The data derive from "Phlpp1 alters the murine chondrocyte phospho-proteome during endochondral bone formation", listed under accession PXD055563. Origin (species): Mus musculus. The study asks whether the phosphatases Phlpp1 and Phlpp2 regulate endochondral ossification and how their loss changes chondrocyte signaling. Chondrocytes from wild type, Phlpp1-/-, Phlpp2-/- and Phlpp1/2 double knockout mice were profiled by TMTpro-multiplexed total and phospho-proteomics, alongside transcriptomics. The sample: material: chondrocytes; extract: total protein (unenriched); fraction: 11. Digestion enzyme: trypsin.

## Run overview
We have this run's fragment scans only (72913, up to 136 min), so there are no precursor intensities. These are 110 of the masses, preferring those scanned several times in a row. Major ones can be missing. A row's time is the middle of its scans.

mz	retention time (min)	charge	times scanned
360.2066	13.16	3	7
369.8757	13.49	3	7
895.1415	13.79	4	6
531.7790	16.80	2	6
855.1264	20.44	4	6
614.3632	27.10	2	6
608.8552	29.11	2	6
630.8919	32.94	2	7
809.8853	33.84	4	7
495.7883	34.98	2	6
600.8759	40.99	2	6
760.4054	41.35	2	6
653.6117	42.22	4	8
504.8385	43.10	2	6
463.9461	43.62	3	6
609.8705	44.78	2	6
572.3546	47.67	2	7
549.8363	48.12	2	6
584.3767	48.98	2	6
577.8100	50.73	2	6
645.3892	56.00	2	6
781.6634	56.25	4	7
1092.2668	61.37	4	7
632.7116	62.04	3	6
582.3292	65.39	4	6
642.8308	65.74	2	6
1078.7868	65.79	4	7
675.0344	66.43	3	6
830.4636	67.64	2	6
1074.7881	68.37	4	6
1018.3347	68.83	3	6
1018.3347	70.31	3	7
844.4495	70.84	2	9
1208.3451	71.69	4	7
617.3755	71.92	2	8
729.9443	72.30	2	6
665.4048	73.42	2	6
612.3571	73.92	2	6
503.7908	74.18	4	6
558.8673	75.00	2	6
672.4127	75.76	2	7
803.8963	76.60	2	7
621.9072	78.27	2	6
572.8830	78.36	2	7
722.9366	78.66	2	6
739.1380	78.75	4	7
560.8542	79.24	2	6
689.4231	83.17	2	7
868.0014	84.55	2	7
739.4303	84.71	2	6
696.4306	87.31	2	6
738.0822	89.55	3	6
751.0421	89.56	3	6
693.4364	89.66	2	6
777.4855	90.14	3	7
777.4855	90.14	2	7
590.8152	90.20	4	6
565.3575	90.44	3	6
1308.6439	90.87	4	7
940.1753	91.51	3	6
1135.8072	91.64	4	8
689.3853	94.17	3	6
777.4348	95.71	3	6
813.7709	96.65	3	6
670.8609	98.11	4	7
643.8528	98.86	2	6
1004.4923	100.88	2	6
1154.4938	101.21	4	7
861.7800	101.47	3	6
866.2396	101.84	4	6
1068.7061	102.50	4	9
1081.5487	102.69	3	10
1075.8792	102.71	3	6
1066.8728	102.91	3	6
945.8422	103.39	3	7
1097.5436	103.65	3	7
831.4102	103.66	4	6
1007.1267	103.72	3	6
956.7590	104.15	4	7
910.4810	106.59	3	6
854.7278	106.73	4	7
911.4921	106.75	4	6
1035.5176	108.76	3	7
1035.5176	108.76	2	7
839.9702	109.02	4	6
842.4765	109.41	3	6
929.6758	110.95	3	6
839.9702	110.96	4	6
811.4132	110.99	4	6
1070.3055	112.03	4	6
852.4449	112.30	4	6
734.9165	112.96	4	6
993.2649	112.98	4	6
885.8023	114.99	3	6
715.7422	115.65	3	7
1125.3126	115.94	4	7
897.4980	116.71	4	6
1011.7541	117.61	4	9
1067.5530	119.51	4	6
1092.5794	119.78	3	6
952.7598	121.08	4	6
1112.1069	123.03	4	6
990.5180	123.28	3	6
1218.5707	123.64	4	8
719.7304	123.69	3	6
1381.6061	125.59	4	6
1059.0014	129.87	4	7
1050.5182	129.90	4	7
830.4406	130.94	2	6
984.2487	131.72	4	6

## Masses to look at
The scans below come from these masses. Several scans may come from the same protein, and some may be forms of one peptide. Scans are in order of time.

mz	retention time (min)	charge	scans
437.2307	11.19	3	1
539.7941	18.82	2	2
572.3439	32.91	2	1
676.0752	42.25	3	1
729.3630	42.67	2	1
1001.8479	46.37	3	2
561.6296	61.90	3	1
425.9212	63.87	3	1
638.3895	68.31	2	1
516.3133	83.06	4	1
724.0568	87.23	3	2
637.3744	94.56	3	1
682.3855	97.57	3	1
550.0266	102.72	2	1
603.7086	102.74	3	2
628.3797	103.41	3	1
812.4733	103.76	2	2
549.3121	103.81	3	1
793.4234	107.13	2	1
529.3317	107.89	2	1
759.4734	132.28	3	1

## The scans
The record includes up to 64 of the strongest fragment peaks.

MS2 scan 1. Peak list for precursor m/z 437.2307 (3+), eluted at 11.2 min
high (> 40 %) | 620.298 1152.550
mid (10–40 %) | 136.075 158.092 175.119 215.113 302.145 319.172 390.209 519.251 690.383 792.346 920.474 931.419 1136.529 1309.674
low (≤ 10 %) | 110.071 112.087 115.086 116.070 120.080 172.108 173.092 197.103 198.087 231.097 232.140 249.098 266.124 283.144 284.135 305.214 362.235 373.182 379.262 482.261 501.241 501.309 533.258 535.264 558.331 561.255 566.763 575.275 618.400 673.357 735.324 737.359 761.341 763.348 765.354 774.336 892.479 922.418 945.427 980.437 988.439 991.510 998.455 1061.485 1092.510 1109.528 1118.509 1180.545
Interpreted peaks: 175.119 -> y1+ | 232.140 -> y2+ | 319.172 -> y3+ | 390.209 -> y4+ | 519.251 -> y5+ | 620.298 -> y6+ | 735.324 -> y7+ | 792.346 -> y8+ | 362.235 -> b1+ | 690.383 -> b4+ | 920.474 -> b6+ | 991.510 -> b7+ | 158.092 -> y1-NH3+ | 215.113 -> y2-NH3+ | 302.145 -> y3-NH3+ | 373.182 -> y4-NH3+ | 501.241 -> y5-H2O+ | 774.336 -> y8-H2O+ | 931.419 -> y9-NH3+ | 501.309 -> b2-NH3+ | 558.331 -> b3-NH3+ | 673.357 -> b4-NH3+ | 892.479 -> a6+ | 1309.674 -> precursor+ | 231.097 -> int TE | 112.087 -> immonium R-NH3 | 305.214 -> whole tag
Likeliest peptide: [TMTpro]-GRGDTEASGR (99%)
From: Inverted formin-2 (Inf2, Q0GNC1)

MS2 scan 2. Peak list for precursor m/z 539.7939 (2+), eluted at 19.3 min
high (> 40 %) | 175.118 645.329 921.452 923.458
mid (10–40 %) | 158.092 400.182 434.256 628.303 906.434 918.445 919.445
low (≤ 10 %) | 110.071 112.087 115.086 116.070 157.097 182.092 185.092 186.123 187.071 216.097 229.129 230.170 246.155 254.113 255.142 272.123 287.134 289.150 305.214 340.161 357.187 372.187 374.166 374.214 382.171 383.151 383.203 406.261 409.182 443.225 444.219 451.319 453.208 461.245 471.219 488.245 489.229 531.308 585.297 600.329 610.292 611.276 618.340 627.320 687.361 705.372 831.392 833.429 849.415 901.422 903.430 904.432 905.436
Interpreted peaks: 175.118 -> y1+ | 246.155 -> y2+ | 374.214 -> y3+ | 461.245 -> y4+ | 645.329 -> y6+ | 434.256 -> b1+ | 531.308 -> b2+ | 618.340 -> b3+ | 705.372 -> b4+ | 833.429 -> b5+ | 158.092 -> y1-NH3+ | 229.129 -> y2-NH3+ | 357.187 -> y3-NH3+ | 444.219 -> y4-NH3+ | 627.320 -> y6-H2O+ | 628.303 -> y6-NH3+ | 600.329 -> b3-H2O+ | 687.361 -> b4-H2O+ | 406.261 -> a1+ | 254.113 -> int PSS-H2O | 272.123 -> int PSS | 287.134 -> int SQA | 374.166 -> int SSQA | 400.182 -> int PSSQ | 471.219 -> int PSSQA | 112.087 -> immonium R-NH3 | 305.214 -> whole tag
Likeliest peptide: [TMTpro]-EPSSQAR (99%)
From: Mediator of DNA damage checkpoint protein 1 (Mdc1, Q5PSV9)

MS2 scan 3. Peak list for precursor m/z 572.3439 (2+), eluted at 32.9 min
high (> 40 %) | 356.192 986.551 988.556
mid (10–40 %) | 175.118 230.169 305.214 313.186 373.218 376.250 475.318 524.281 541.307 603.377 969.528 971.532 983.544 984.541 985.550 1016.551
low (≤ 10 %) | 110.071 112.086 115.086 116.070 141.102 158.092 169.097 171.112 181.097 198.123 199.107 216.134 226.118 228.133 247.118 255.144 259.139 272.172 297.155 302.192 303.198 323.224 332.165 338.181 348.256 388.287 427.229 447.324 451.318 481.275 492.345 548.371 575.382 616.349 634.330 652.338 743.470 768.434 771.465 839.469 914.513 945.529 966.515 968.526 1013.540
Interpreted peaks: 175.118 -> y1+ | 373.218 -> y3+ | 541.307 -> y5+ | 768.434 -> y7+ | 376.250 -> b1+ | 475.318 -> b2+ | 603.377 -> b3+ | 771.465 -> b5+ | 158.092 -> y1-NH3+ | 259.139 -> y2-NH3+ | 356.192 -> y3-NH3+ | 427.229 -> y4-NH3+ | 524.281 -> y5-NH3+ | 652.338 -> y6-NH3+ | 348.256 -> a1+ | 447.324 -> a2+ | 575.382 -> a3+ | 743.470 -> a5+ | 297.155 -> int QPA | 112.086 -> immonium R-NH3 | 305.214 -> whole tag
Likeliest peptide: [TMTpro]-AVQPAPTR (98%)
From: SH3 domain-containing protein 19 (Sh3d19, Q91X43)

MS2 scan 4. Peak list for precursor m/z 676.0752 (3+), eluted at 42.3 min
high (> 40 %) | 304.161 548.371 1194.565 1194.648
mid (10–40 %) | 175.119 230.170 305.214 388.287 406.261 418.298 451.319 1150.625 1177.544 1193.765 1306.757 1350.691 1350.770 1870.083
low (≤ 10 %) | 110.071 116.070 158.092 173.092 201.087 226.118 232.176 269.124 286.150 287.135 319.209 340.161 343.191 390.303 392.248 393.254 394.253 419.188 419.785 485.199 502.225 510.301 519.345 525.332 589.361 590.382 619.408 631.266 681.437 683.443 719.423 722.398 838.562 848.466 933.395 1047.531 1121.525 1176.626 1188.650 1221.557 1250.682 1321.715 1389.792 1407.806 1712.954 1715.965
Interpreted peaks: 451.319 -> y1+ | 548.371 -> y2+ | 619.408 -> y3+ | 1188.650 -> y8+ | 406.261 -> b1+ | 838.562 -> b2+ | 419.785 -> b2++ | 525.332 -> b4++ | 589.361 -> b5++ | 1306.757 -> b6+ | 1407.806 -> b7+ | 1389.792 -> b7-H2O+ | 305.214 -> whole tag
Likeliest peptide: [TMTpro]-TK[TMTpro]PNQETAPK[TMTpro] (99%)
From: Mediator of DNA damage checkpoint protein 1 (Mdc1, Q5PSV9)

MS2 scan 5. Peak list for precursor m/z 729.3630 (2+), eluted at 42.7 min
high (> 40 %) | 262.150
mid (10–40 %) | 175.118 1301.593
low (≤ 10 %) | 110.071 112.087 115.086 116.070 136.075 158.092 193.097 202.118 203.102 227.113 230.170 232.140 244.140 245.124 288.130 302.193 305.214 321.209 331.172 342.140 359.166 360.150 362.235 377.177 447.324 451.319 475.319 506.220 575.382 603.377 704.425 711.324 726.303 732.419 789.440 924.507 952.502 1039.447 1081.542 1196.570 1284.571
Interpreted peaks: 175.118 -> y1+ | 262.150 -> y2+ | 377.177 -> y3+ | 506.220 -> y4+ | 726.303 -> y6+ | 362.235 -> b1+ | 475.319 -> b2+ | 603.377 -> b3+ | 732.419 -> b4+ | 789.440 -> b5+ | 952.502 -> b6+ | 1081.542 -> b7+ | 1196.570 -> b8+ | 158.092 -> y1-NH3+ | 244.140 -> y2-H2O+ | 245.124 -> y2-NH3+ | 359.166 -> y3-H2O+ | 360.150 -> y3-NH3+ | 447.324 -> a2+ | 575.382 -> a3+ | 704.425 -> a4+ | 924.507 -> a6+ | 112.087 -> immonium R-NH3 | 136.075 -> immonium Y | 305.214 -> whole tag
Likeliest peptide: [TMTpro]-GLQEGYEN[Deamidated]SR (99%)
From: (E3-independent) E2 ubiquitin-conjugating enzyme UBE2O (Ube2o, Q6ZPJ3)

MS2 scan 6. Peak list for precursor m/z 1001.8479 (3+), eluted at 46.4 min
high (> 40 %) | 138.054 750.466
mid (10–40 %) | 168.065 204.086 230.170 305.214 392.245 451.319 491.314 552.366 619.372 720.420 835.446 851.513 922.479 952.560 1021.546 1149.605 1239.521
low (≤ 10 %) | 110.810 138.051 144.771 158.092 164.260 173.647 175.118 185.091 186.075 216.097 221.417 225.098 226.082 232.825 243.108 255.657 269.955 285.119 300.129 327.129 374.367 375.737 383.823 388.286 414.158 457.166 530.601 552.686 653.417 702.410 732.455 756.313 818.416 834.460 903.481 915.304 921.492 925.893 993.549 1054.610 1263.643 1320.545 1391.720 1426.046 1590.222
Interpreted peaks: 451.319 -> y1+ | 552.366 -> y2+ | 653.417 -> y3+ | 750.466 -> y4+ | 375.737 -> y4++ | 851.513 -> y5+ | 952.560 -> y6+ | 392.245 -> b1+ | 491.314 -> b2+ | 619.372 -> b3+ | 720.420 -> b4+ | 834.460 -> b5+ | 921.492 -> b6+ | 732.455 -> y4-H2O+ | 702.410 -> b4-H2O+ | 903.481 -> b6-H2O+ | 216.097 -> int TN | 243.108 -> int QN | 300.129 -> int NQG | 305.214 -> whole tag
Likeliest peptide: [TMTpro]-SVQTNSVQNQGSSSQNTTTPTTK[TMTpro] (90%)
From: Inverted formin-2 (Inf2, Q0GNC1)

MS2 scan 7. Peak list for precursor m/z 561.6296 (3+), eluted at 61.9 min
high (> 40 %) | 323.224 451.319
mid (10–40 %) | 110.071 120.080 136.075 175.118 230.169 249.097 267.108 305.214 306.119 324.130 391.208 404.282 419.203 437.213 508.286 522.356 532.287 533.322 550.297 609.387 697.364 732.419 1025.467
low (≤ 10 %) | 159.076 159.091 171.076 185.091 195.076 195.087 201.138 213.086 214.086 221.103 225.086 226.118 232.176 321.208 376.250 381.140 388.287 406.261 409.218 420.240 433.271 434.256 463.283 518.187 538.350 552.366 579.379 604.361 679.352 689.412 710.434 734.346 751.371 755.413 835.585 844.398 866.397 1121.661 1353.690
Interpreted peaks: 451.319 -> y1+ | 522.356 -> y2+ | 609.387 -> y3+ | 710.434 -> y4+ | 420.240 -> y5++ | 267.108 -> b2+ | 324.130 -> b3+ | 437.213 -> b4+ | 550.297 -> b5+ | 697.364 -> b6+ | 844.398 -> b7+ | 249.097 -> b2-H2O+ | 306.119 -> b3-H2O+ | 419.203 -> b4-H2O+ | 532.287 -> b5-H2O+ | 679.352 -> b6-H2O+ | 409.218 -> a4+ | 159.076 -> int SA | 195.087 -> int HG | 110.071 -> immonium H | 120.080 -> immonium F | 305.214 -> whole tag
Likeliest peptide: EHGLIFM[Oxidation]ETSAK[TMTpro] (99%)
From: Ras-related protein Rab-2A (Rab2a, P53994) (or a close relative)

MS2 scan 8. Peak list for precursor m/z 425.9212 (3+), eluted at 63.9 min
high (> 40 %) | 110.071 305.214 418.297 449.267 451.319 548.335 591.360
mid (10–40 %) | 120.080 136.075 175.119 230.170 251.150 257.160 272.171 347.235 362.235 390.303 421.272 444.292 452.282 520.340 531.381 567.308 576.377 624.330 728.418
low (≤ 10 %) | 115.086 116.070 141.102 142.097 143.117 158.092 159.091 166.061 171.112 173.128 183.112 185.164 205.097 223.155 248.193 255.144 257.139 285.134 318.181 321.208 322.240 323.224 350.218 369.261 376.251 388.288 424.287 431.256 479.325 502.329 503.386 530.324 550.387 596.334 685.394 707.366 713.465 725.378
Interpreted peaks: 175.119 -> y1+ | 444.292 -> y4+ | 591.360 -> y5+ | 728.418 -> y6+ | 362.235 -> b1+ | 449.267 -> b2+ | 548.335 -> b3+ | 685.394 -> b4+ | 158.092 -> y1-NH3+ | 257.160 -> y2-NH3+ | 369.261 -> y3-H2O+ | 431.256 -> b2-H2O+ | 530.324 -> b3-H2O+ | 421.272 -> a2+ | 520.340 -> a3+ | 143.117 -> int GL-CO | 171.112 -> int GL | 205.097 -> int FG | 257.139 -> int HF-CO | 285.134 -> int HF | 318.181 -> int FGL | 110.071 -> immonium H | 120.080 -> immonium F | 305.214 -> whole tag
Likeliest peptide: [TMTpro]-GSVHFGLVR (99%)
From: (E3-independent) E2 ubiquitin-conjugating enzyme UBE2O (Ube2o, Q6ZPJ3)

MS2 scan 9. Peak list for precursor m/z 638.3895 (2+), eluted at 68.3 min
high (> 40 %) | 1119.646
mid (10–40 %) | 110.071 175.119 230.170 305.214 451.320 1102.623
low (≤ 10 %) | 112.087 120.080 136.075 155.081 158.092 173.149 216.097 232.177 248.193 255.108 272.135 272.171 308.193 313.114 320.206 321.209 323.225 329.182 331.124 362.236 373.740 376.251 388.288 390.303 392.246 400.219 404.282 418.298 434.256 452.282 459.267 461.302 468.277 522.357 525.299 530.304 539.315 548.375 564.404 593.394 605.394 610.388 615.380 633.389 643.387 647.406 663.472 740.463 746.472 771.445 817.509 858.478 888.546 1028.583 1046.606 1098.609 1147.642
Interpreted peaks: 175.119 -> y1+ | 459.267 -> y4+ | 530.304 -> y5+ | 643.387 -> y6+ | 771.445 -> y7+ | 858.478 -> y8+ | 418.298 -> b1+ | 633.389 -> b3+ | 746.472 -> b4+ | 817.509 -> b5+ | 888.546 -> b6+ | 158.092 -> y1-NH3+ | 272.135 -> y2-NH3+ | 615.380 -> b3-H2O+ | 390.303 -> a1+ | 605.394 -> a3+ | 329.182 -> int SQL | 400.219 -> int SQLA | 112.087 -> immonium R-NH3 | 305.214 -> whole tag
Likeliest peptide: [TMTpro]-ISQLAAVNR (99%)
From: Protein PML (Pml, Q60953)

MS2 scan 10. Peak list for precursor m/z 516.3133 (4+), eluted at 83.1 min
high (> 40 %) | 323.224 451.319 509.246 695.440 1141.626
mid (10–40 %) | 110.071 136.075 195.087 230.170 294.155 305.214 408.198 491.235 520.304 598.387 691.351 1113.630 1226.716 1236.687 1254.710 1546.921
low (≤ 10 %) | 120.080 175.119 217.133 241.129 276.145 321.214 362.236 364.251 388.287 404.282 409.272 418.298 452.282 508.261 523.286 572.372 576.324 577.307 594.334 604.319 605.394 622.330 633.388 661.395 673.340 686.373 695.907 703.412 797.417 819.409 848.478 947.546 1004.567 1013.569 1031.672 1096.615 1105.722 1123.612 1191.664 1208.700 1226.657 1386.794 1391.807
Interpreted peaks: 451.319 -> y1+ | 598.387 -> y2+ | 695.440 -> y3+ | 1013.569 -> b7+ | 1141.626 -> b8+ | 1254.710 -> b9+ | 1546.921 -> y11-NH3+ | 1123.612 -> b8-H2O+ | 1113.630 -> a8+ | 1226.716 -> a9+ | 110.071 -> immonium H | 120.080 -> immonium F | 305.214 -> whole tag
Likeliest peptide: [TMTpro]-HGVNTISQIIPFK[TMTpro] (90%)
From: Ribosomal L1 domain-containing protein 1 (Rsl1d1, Q8BVY0)

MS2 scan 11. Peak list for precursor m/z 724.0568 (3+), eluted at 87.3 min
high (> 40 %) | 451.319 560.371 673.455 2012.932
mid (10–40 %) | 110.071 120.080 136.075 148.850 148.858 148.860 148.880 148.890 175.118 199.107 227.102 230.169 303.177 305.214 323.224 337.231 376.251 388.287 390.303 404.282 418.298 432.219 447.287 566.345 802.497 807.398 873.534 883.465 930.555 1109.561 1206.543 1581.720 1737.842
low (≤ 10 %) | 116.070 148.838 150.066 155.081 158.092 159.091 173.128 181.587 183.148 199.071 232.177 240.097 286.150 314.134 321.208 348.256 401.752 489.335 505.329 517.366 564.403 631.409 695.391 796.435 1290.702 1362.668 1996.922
Interpreted peaks: 451.319 -> y1+ | 566.345 -> y2+ | 695.391 -> y3+ | 796.435 -> y4+ | 883.465 -> y5+ | 1109.561 -> y7+ | 376.251 -> b1+ | 447.287 -> b2+ | 560.371 -> b3+ | 673.455 -> b4+ | 802.497 -> b5+ | 873.534 -> b6+ | 930.555 -> b7+ | 348.256 -> a1+ | 314.134 -> int PES | 305.214 -> whole tag
Likeliest peptide: [TMTpro]-AALLEAGMPESTEDK[TMTpro] (99%)
From: (E3-independent) E2 ubiquitin-conjugating enzyme UBE2O (Ube2o, Q6ZPJ3)

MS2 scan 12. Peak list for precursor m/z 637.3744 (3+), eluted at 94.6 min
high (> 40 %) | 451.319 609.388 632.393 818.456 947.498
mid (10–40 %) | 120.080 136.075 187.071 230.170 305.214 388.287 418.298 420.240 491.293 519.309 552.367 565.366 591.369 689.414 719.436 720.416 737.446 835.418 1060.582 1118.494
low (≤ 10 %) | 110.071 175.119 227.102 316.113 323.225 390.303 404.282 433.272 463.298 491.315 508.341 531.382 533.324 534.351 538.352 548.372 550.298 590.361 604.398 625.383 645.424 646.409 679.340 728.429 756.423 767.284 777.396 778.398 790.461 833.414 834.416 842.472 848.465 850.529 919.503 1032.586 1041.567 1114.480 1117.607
Interpreted peaks: 451.319 -> y1+ | 552.367 -> y2+ | 609.388 -> y3+ | 737.446 -> y4+ | 850.529 -> y5+ | 420.240 -> b1+ | 519.309 -> b2+ | 632.393 -> b3+ | 689.414 -> b4+ | 818.456 -> b5+ | 947.498 -> b6+ | 1060.582 -> b7+ | 534.351 -> y2-H2O+ | 719.436 -> y4-H2O+ | 720.416 -> y4-NH3+ | 491.315 -> a2+ | 604.398 -> a3+ | 790.461 -> a5+ | 919.503 -> a6+ | 1032.586 -> a7+ | 187.071 -> int GE | 316.113 -> int GEE | 305.214 -> whole tag
Likeliest peptide: [TMTpro]-DVIGEELIQGTK[TMTpro] (99%)
From: Mediator of DNA damage checkpoint protein 1 (Mdc1, Q5PSV9)
Likely also present: [TMTpro]-IFYNQAIMSSK[TMTpro]/3 at m/z 637.36, with 538.352 -> y2+ | 565.366 -> b2+ | 625.383 -> y3+ | 728.429 -> b3+ | 756.423 -> y4+ | 842.472 -> b4+ | 1041.567 -> b6+

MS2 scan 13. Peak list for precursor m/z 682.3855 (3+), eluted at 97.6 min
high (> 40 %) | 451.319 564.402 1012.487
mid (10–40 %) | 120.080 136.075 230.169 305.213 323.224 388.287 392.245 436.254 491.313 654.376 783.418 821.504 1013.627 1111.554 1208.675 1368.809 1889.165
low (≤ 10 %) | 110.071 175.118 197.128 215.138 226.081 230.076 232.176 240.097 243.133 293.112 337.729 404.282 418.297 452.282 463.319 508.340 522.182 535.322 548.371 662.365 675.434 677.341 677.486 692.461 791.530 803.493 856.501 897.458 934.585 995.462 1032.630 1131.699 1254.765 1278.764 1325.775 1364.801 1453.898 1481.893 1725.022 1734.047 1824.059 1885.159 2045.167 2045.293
Interpreted peaks: 451.319 -> y1+ | 564.402 -> y2+ | 692.461 -> y3+ | 821.504 -> y4+ | 934.585 -> y5+ | 392.245 -> b1+ | 491.313 -> b2+ | 654.376 -> b3+ | 783.418 -> b4+ | 897.458 -> b5+ | 1012.487 -> b6+ | 1111.554 -> b7+ | 675.434 -> y3-NH3+ | 803.493 -> y4-H2O+ | 995.462 -> b6-NH3+ | 463.319 -> a2+ | 215.138 -> int LE-CO | 230.076 -> int ND | 243.133 -> int LE | 293.112 -> int YE | 522.182 -> int YEND | 136.075 -> immonium Y | 305.213 -> whole tag
Likeliest peptide: [TMTpro]-SVYENDVLEQLK[TMTpro] (99%)
From: Regulation of nuclear pre-mRNA domain-containing protein 1A (Rprd1a, Q8VDS4)

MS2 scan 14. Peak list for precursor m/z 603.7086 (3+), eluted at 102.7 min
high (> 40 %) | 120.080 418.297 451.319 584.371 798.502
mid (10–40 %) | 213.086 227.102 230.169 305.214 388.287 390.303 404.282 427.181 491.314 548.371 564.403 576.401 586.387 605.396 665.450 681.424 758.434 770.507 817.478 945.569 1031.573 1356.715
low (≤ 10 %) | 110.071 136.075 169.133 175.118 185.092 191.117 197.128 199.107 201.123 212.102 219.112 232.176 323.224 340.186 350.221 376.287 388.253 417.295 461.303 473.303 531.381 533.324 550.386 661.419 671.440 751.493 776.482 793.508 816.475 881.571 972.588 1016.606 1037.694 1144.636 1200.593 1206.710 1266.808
Interpreted peaks: 451.319 -> y1+ | 564.403 -> y2+ | 665.450 -> y3+ | 793.508 -> y4+ | 418.297 -> b1+ | 798.502 -> b5+ | 945.569 -> b6+ | 1016.606 -> b7+ | 776.482 -> y4-NH3+ | 388.253 -> y4-H2O++ | 584.371 -> b3-H2O+ | 681.424 -> b4-H2O+ | 390.303 -> a1+ | 770.507 -> a5+ | 169.133 -> int PV-CO | 185.092 -> int PS | 191.117 -> int FA-CO | 197.128 -> int PV | 219.112 -> int FA | 120.080 -> immonium F | 305.214 -> whole tag
Likeliest peptide: [TMTpro]-LPSPVFAQTLK[TMTpro] (99%)
From: M-phase phosphoprotein 8 (Mphosph8, Q3TYA6)

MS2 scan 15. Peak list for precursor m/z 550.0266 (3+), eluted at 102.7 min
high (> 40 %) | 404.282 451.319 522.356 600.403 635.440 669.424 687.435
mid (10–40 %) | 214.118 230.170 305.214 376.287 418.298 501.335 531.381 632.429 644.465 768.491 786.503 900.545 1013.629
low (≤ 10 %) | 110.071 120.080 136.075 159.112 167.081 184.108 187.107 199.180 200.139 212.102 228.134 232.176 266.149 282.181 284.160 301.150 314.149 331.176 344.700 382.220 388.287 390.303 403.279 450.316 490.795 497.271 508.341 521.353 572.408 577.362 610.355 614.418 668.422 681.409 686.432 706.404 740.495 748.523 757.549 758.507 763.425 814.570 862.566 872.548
Interpreted peaks: 451.319 -> y1+ | 522.356 -> y2+ | 635.440 -> y3+ | 748.523 -> y4+ | 862.566 -> y5+ | 404.282 -> b1+ | 501.335 -> b2+ | 600.403 -> b3+ | 687.435 -> b4+ | 786.503 -> b5+ | 900.545 -> b6+ | 1013.629 -> b7+ | 669.424 -> b4-H2O+ | 768.491 -> b5-H2O+ | 376.287 -> a1+ | 572.408 -> a3+ | 758.507 -> a5+ | 872.548 -> a6+ | 159.112 -> int VS-CO | 187.107 -> int VS | 200.139 -> int NL-CO | 214.118 -> int VN | 228.134 -> int NL | 266.149 -> int PVS-H2O | 284.160 -> int PVS | 301.150 -> int SVN | 497.271 -> int PVSVN | 610.355 -> int PVSVNL | 305.214 -> whole tag
Likeliest peptide: [TMTpro]-VPVSVNLLAK[TMTpro] (99%)
From: Ribosomal L1 domain-containing protein 1 (Rsl1d1, Q8BVY0)

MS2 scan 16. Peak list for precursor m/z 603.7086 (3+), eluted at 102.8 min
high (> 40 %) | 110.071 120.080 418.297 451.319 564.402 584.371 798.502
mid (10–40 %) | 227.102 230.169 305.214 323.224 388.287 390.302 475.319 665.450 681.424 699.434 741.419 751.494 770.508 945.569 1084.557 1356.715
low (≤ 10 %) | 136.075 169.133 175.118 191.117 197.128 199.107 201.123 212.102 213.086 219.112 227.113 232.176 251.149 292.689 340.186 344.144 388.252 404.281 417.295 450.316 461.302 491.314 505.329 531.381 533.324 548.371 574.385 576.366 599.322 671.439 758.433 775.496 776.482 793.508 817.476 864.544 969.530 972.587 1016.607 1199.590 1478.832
The same precursor as scan 14 and at about the same time. Shared peaks include that scan's b1+, b5+, b6+, b7+, y1+, y2+, y3+ and y4+.
Interpreted peaks: 451.319 -> y1+ | 564.402 -> y2+ | 665.450 -> y3+ | 793.508 -> y4+ | 864.544 -> y5+ | 418.297 -> b1+ | 699.434 -> b4+ | 798.502 -> b5+ | 945.569 -> b6+ | 1016.607 -> b7+ | 775.496 -> y4-H2O+ | 776.482 -> y4-NH3+ | 388.252 -> y4-H2O++ | 584.371 -> b3-H2O+ | 681.424 -> b4-H2O+ | 390.302 -> a1+ | 574.385 -> a3+ | 671.439 -> a4+ | 770.508 -> a5+ | 169.133 -> int PV-CO | 191.117 -> int FA-CO | 197.128 -> int PV | 219.112 -> int FA | 120.080 -> immonium F | 305.214 -> whole tag
Likeliest peptide: [TMTpro]-LPSPVFAQTLK[TMTpro] (99%)
From: M-phase phosphoprotein 8 (Mphosph8, Q3TYA6)

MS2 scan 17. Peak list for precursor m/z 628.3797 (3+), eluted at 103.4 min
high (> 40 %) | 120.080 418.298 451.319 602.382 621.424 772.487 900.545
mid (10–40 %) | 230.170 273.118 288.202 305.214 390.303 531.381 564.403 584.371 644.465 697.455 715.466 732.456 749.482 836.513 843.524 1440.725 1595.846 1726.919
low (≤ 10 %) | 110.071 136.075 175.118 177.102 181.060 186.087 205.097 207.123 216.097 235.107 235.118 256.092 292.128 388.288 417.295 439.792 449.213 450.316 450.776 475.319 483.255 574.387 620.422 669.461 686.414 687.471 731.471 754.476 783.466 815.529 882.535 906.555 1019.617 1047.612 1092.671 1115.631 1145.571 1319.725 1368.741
Interpreted peaks: 451.319 -> y1+ | 564.403 -> y2+ | 621.424 -> y3+ | 749.482 -> y4+ | 836.513 -> y5+ | 418.298 -> b1+ | 602.382 -> b3+ | 715.466 -> b4+ | 772.487 -> b5+ | 843.524 -> b6+ | 900.545 -> b7+ | 1047.612 -> b8+ | 1319.725 -> b11+ | 731.471 -> y4-H2O+ | 732.456 -> y4-NH3+ | 584.371 -> b3-H2O+ | 697.455 -> b4-H2O+ | 754.476 -> b5-H2O+ | 882.535 -> b7-H2O+ | 390.303 -> a1+ | 574.387 -> a3+ | 687.471 -> a4+ | 815.529 -> a6+ | 1019.617 -> a8+ | 177.102 -> int GF-CO | 186.087 -> int QG | 205.097 -> int GF | 216.097 -> int SQ | 235.107 -> int FS | 273.118 -> int SQG | 292.128 -> int GFS | 483.255 -> int PSLGAG | 120.080 -> immonium F | 305.214 -> whole tag
Likeliest peptide: [TMTpro]-LPSLGAGFSQGLK[TMTpro] (99%)
From: Proline-, glutamic acid- and leucine-rich protein 1 (Pelp1, Q9DBD5)

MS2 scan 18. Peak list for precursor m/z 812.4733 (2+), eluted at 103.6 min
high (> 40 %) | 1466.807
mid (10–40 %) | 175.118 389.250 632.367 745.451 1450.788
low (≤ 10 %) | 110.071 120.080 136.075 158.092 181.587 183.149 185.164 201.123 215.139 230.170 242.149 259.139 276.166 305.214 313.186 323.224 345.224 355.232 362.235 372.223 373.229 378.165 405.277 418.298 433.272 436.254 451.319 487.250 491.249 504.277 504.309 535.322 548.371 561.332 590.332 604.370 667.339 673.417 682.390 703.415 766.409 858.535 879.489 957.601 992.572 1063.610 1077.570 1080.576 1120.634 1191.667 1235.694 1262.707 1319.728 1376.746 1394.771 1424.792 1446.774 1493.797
Interpreted peaks: 175.118 -> y1+ | 276.166 -> y2+ | 389.250 -> y3+ | 504.277 -> y4+ | 667.339 -> y5+ | 766.409 -> y6+ | 879.489 -> y7+ | 992.572 -> y8+ | 1063.610 -> y9+ | 1120.634 -> y10+ | 1191.667 -> y11+ | 1262.707 -> y12+ | 362.235 -> b1+ | 433.272 -> b2+ | 504.309 -> b3+ | 561.332 -> b4+ | 632.367 -> b5+ | 745.451 -> b6+ | 858.535 -> b7+ | 957.601 -> b8+ | 1235.694 -> b10+ | 158.092 -> y1-NH3+ | 259.139 -> y2-NH3+ | 372.223 -> y3-NH3+ | 487.250 -> y4-NH3+ | 405.277 -> a2+ | 604.370 -> a5+ | 215.139 -> int IT | 242.149 -> int GAL | 313.186 -> int AGAL | 355.232 -> int GALL | 378.165 -> int VYD | 491.249 -> int LVYD | 136.075 -> immonium Y | 305.214 -> whole tag
Likeliest peptide: [TMTpro]-GAAGALLVYDITR (99%)
From: Ras-related protein Rab-2A (Rab2a, P53994) (or a close relative)

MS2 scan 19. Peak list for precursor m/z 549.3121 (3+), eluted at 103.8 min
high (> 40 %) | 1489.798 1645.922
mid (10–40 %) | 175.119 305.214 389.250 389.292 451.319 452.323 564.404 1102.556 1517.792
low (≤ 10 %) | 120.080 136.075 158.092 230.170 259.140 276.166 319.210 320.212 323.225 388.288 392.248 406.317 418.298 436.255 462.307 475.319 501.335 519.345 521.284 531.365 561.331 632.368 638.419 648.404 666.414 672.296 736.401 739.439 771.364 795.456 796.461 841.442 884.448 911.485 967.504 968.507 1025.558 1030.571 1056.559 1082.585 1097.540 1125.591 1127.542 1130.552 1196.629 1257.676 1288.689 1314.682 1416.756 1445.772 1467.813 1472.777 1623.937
Interpreted peaks: 175.119 -> y1+ | 276.166 -> y2+ | 389.250 -> y3+ | 561.331 -> b4+ | 632.368 -> b5+ | 1257.676 -> b10+ | 158.092 -> y1-NH3+ | 259.140 -> y2-NH3+ | 672.296 -> y5-NH3+ | 771.364 -> y6-NH3+ | 884.448 -> y7-NH3+ | 1125.591 -> y10-NH3+ | 1196.629 -> y11-NH3+ | 1645.922 -> precursor+ | 136.075 -> immonium Y | 305.214 -> whole tag
Likeliest peptide: [TMTpro]-GAAGALLVYDITR with a sodium ion in place of a proton (+21.982 Da); the site is not settled (40%)
From: Ras-related protein Rab-2A (Rab2a, P53994) (or a close relative), if the peptide is right

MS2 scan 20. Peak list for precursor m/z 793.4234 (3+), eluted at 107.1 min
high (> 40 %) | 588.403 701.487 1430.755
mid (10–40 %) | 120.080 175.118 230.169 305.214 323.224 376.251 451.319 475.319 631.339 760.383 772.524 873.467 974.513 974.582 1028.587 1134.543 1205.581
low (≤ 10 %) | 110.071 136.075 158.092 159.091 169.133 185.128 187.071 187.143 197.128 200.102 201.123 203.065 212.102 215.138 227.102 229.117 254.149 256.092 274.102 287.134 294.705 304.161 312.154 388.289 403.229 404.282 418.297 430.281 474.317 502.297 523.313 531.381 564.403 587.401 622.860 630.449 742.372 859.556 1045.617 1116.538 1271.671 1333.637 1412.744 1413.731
Interpreted peaks: 175.118 -> y1+ | 304.161 -> y2+ | 403.229 -> y3+ | 502.297 -> y4+ | 631.339 -> y5+ | 760.383 -> y6+ | 873.467 -> y7+ | 974.513 -> y8+ | 1134.543 -> y9+ | 1205.581 -> y10+ | 1333.637 -> y11+ | 376.251 -> b1+ | 475.319 -> b2+ | 588.403 -> b3+ | 701.487 -> b4+ | 772.524 -> b5+ | 859.556 -> b6+ | 974.582 -> b7+ | 1045.617 -> b8+ | 158.092 -> y1-NH3+ | 287.134 -> y2-NH3+ | 742.372 -> y6-H2O+ | 1116.538 -> y9-H2O+ | 185.128 -> int LA | 187.071 -> int DA | 187.143 -> int TL-CO | 197.128 -> int TL-H2O | 200.102 -> int AQ | 201.123 -> int EV-CO | 203.065 -> int SD | 215.138 -> int TL | 229.117 -> int EV | 256.092 -> int ASD-H2O | 274.102 -> int ASD | 305.214 -> whole tag
Likeliest peptide: [TMTpro]-AVLLASDAQAC[Carbamidomethyl]TLEEVVER (99%)
From: Inverted formin-2 (Inf2, Q0GNC1)

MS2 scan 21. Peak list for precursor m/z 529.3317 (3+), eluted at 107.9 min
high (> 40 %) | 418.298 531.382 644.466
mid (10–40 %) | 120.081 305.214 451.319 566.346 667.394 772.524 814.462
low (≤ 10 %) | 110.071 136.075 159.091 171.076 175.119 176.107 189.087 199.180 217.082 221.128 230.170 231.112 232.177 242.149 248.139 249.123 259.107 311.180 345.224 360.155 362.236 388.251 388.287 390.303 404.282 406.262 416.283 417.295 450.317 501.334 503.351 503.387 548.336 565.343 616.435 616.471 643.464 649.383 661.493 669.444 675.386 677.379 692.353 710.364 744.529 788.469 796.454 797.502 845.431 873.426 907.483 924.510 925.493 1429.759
Interpreted peaks: 451.319 -> y1+ | 566.346 -> y2+ | 667.394 -> y3+ | 814.462 -> y4+ | 418.298 -> b1+ | 531.382 -> b2+ | 644.466 -> b3+ | 772.524 -> b4+ | 548.336 -> y2-H2O+ | 649.383 -> y3-H2O+ | 796.454 -> y4-H2O+ | 924.510 -> y5-H2O+ | 925.493 -> y5-NH3+ | 390.303 -> a1+ | 503.387 -> a2+ | 616.471 -> a3+ | 744.529 -> a4+ | 189.087 -> int TD-CO | 217.082 -> int TD | 221.128 -> int FT-CO | 231.112 -> int FT-H2O | 242.149 -> int LQ | 249.123 -> int FT | 120.081 -> immonium F | 305.214 -> whole tag
Likeliest peptide: [TMTpro]-LLLQFTDK[TMTpro] (99%)
From: Ras-related protein Rab-2A (Rab2a, P53994) (or a close relative)

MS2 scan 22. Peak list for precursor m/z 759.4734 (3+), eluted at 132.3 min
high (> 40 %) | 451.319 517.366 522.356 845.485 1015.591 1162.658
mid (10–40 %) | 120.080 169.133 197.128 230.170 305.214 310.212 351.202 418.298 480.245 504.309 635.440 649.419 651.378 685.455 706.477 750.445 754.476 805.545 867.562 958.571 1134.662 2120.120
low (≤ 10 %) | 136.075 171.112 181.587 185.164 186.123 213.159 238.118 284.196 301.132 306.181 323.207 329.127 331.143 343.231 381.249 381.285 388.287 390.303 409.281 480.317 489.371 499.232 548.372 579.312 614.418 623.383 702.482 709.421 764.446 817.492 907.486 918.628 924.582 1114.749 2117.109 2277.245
Interpreted peaks: 451.319 -> y1+ | 522.356 -> y2+ | 635.440 -> y3+ | 706.477 -> y4+ | 805.545 -> y5+ | 918.628 -> y6+ | 1114.749 -> y8+ | 418.298 -> b1+ | 517.366 -> b2+ | 614.418 -> b3+ | 685.455 -> b4+ | 845.485 -> b5+ | 958.571 -> b6+ | 1015.591 -> b7+ | 1162.658 -> b8+ | 390.303 -> a1+ | 489.371 -> a2+ | 817.492 -> a5+ | 1134.662 -> a8+ | 169.133 -> int VP-CO | 171.112 -> int IG | 185.164 -> int VL-CO | 197.128 -> int VP | 213.159 -> int VL | 284.196 -> int LVA | 310.212 -> int PVL | 329.127 -> int PAC[Carbamidomethyl] | 331.143 -> int C[Carbamidomethyl]IG | 409.281 -> int PVLV | 480.317 -> int PVLVA | 499.232 -> int PAC[Carbamidomethyl]IG | 120.080 -> immonium F | 305.214 -> whole tag
Likeliest peptide: [TMTpro]-LVPAC[Carbamidomethyl]IGFPVLVALAK[TMTpro] (99%)
From: Signal peptide peptidase (Hm13, Q9D8V0)

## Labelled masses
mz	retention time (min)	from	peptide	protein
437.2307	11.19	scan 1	[TMTpro]-GRGDTEASGR	Inf2
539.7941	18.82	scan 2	[TMTpro]-EPSSQAR	Mdc1
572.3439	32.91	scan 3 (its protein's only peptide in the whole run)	[TMTpro]-AVQPAPTR	Sh3d19 (rests on one peptide)
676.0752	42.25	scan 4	[TMTpro]-TK[TMTpro]PNQETAPK[TMTpro]	Mdc1
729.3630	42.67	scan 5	[TMTpro]-GLQEGYEN[Deamidated]SR	Ube2o
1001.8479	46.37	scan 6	[TMTpro]-SVQTNSVQNQGSSSQNTTTPTTK[TMTpro]	Inf2
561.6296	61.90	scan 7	EHGLIFM[Oxidation]ETSAK[TMTpro]	Rab2a (or a close relative)
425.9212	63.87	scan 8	[TMTpro]-GSVHFGLVR	Ube2o
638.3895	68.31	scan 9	[TMTpro]-ISQLAAVNR	Pml
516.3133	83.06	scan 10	[TMTpro]-HGVNTISQIIPFK[TMTpro]	Rsl1d1
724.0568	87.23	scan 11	[TMTpro]-AALLEAGMPESTEDK[TMTpro]	Ube2o
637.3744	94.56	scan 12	[TMTpro]-DVIGEELIQGTK[TMTpro]	Mdc1
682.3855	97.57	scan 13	[TMTpro]-SVYENDVLEQLK[TMTpro]	Rprd1a
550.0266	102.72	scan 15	[TMTpro]-VPVSVNLLAK[TMTpro]	Rsl1d1
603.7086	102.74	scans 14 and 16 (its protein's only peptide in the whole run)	[TMTpro]-LPSPVFAQTLK[TMTpro]	Mphosph8 (rests on one peptide)
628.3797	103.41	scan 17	[TMTpro]-LPSLGAGFSQGLK[TMTpro]	Pelp1
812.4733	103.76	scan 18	[TMTpro]-GAAGALLVYDITR	Rab2a (or a close relative)
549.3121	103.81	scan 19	[TMTpro]-GAAGALLVYDITR, carrying a sodium ion in place of a proton (+21.982 Da) at an undetermined site (only a guess)	Rab2a (or a close relative), if the peptide is right
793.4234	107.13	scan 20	[TMTpro]-AVLLASDAQAC[Carbamidomethyl]TLEEVVER	Inf2
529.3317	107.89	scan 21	[TMTpro]-LLLQFTDK[TMTpro]	Rab2a (or a close relative)
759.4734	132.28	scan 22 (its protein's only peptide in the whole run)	[TMTpro]-LVPAC[Carbamidomethyl]IGFPVLVALAK[TMTpro]	Hm13 (rests on one peptide)

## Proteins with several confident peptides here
- Scans 1, 6 and 20: 3 peptides of Inverted formin-2 (Inf2, Q0GNC1). These scans cover residues 322-340, 359-381 and 1025-1034 of its 1273 residues.
- Scans 2, 4 and 12: 3 peptides of Mediator of DNA damage checkpoint protein 1 (Mdc1, Q5PSV9). These scans cover residues 802-813, 1276-1282 and 1503-1512 of its 1707 residues.
- Scans 5, 8 and 11: 3 peptides of (E3-independent) E2 ubiquitin-conjugating enzyme UBE2O (Ube2o, Q6ZPJ3). These scans cover residues 67-75, 1086-1095 and 1274-1288 of its 1288 residues.
- Scans 7, 18 and 21: 3 peptides of Ras-related protein Rab-2A (Rab2a, P53994). These scans cover residues 22-29, 78-90 and 140-151 of its 212 residues. Each could also come from a close relative. Scan 19 may belong here too.
- Scans 10 and 15: 2 peptides of Ribosomal L1 domain-containing protein 1 (Rsl1d1, Q8BVY0). These scans cover residues 120-132 and 178-187 of its 452 residues.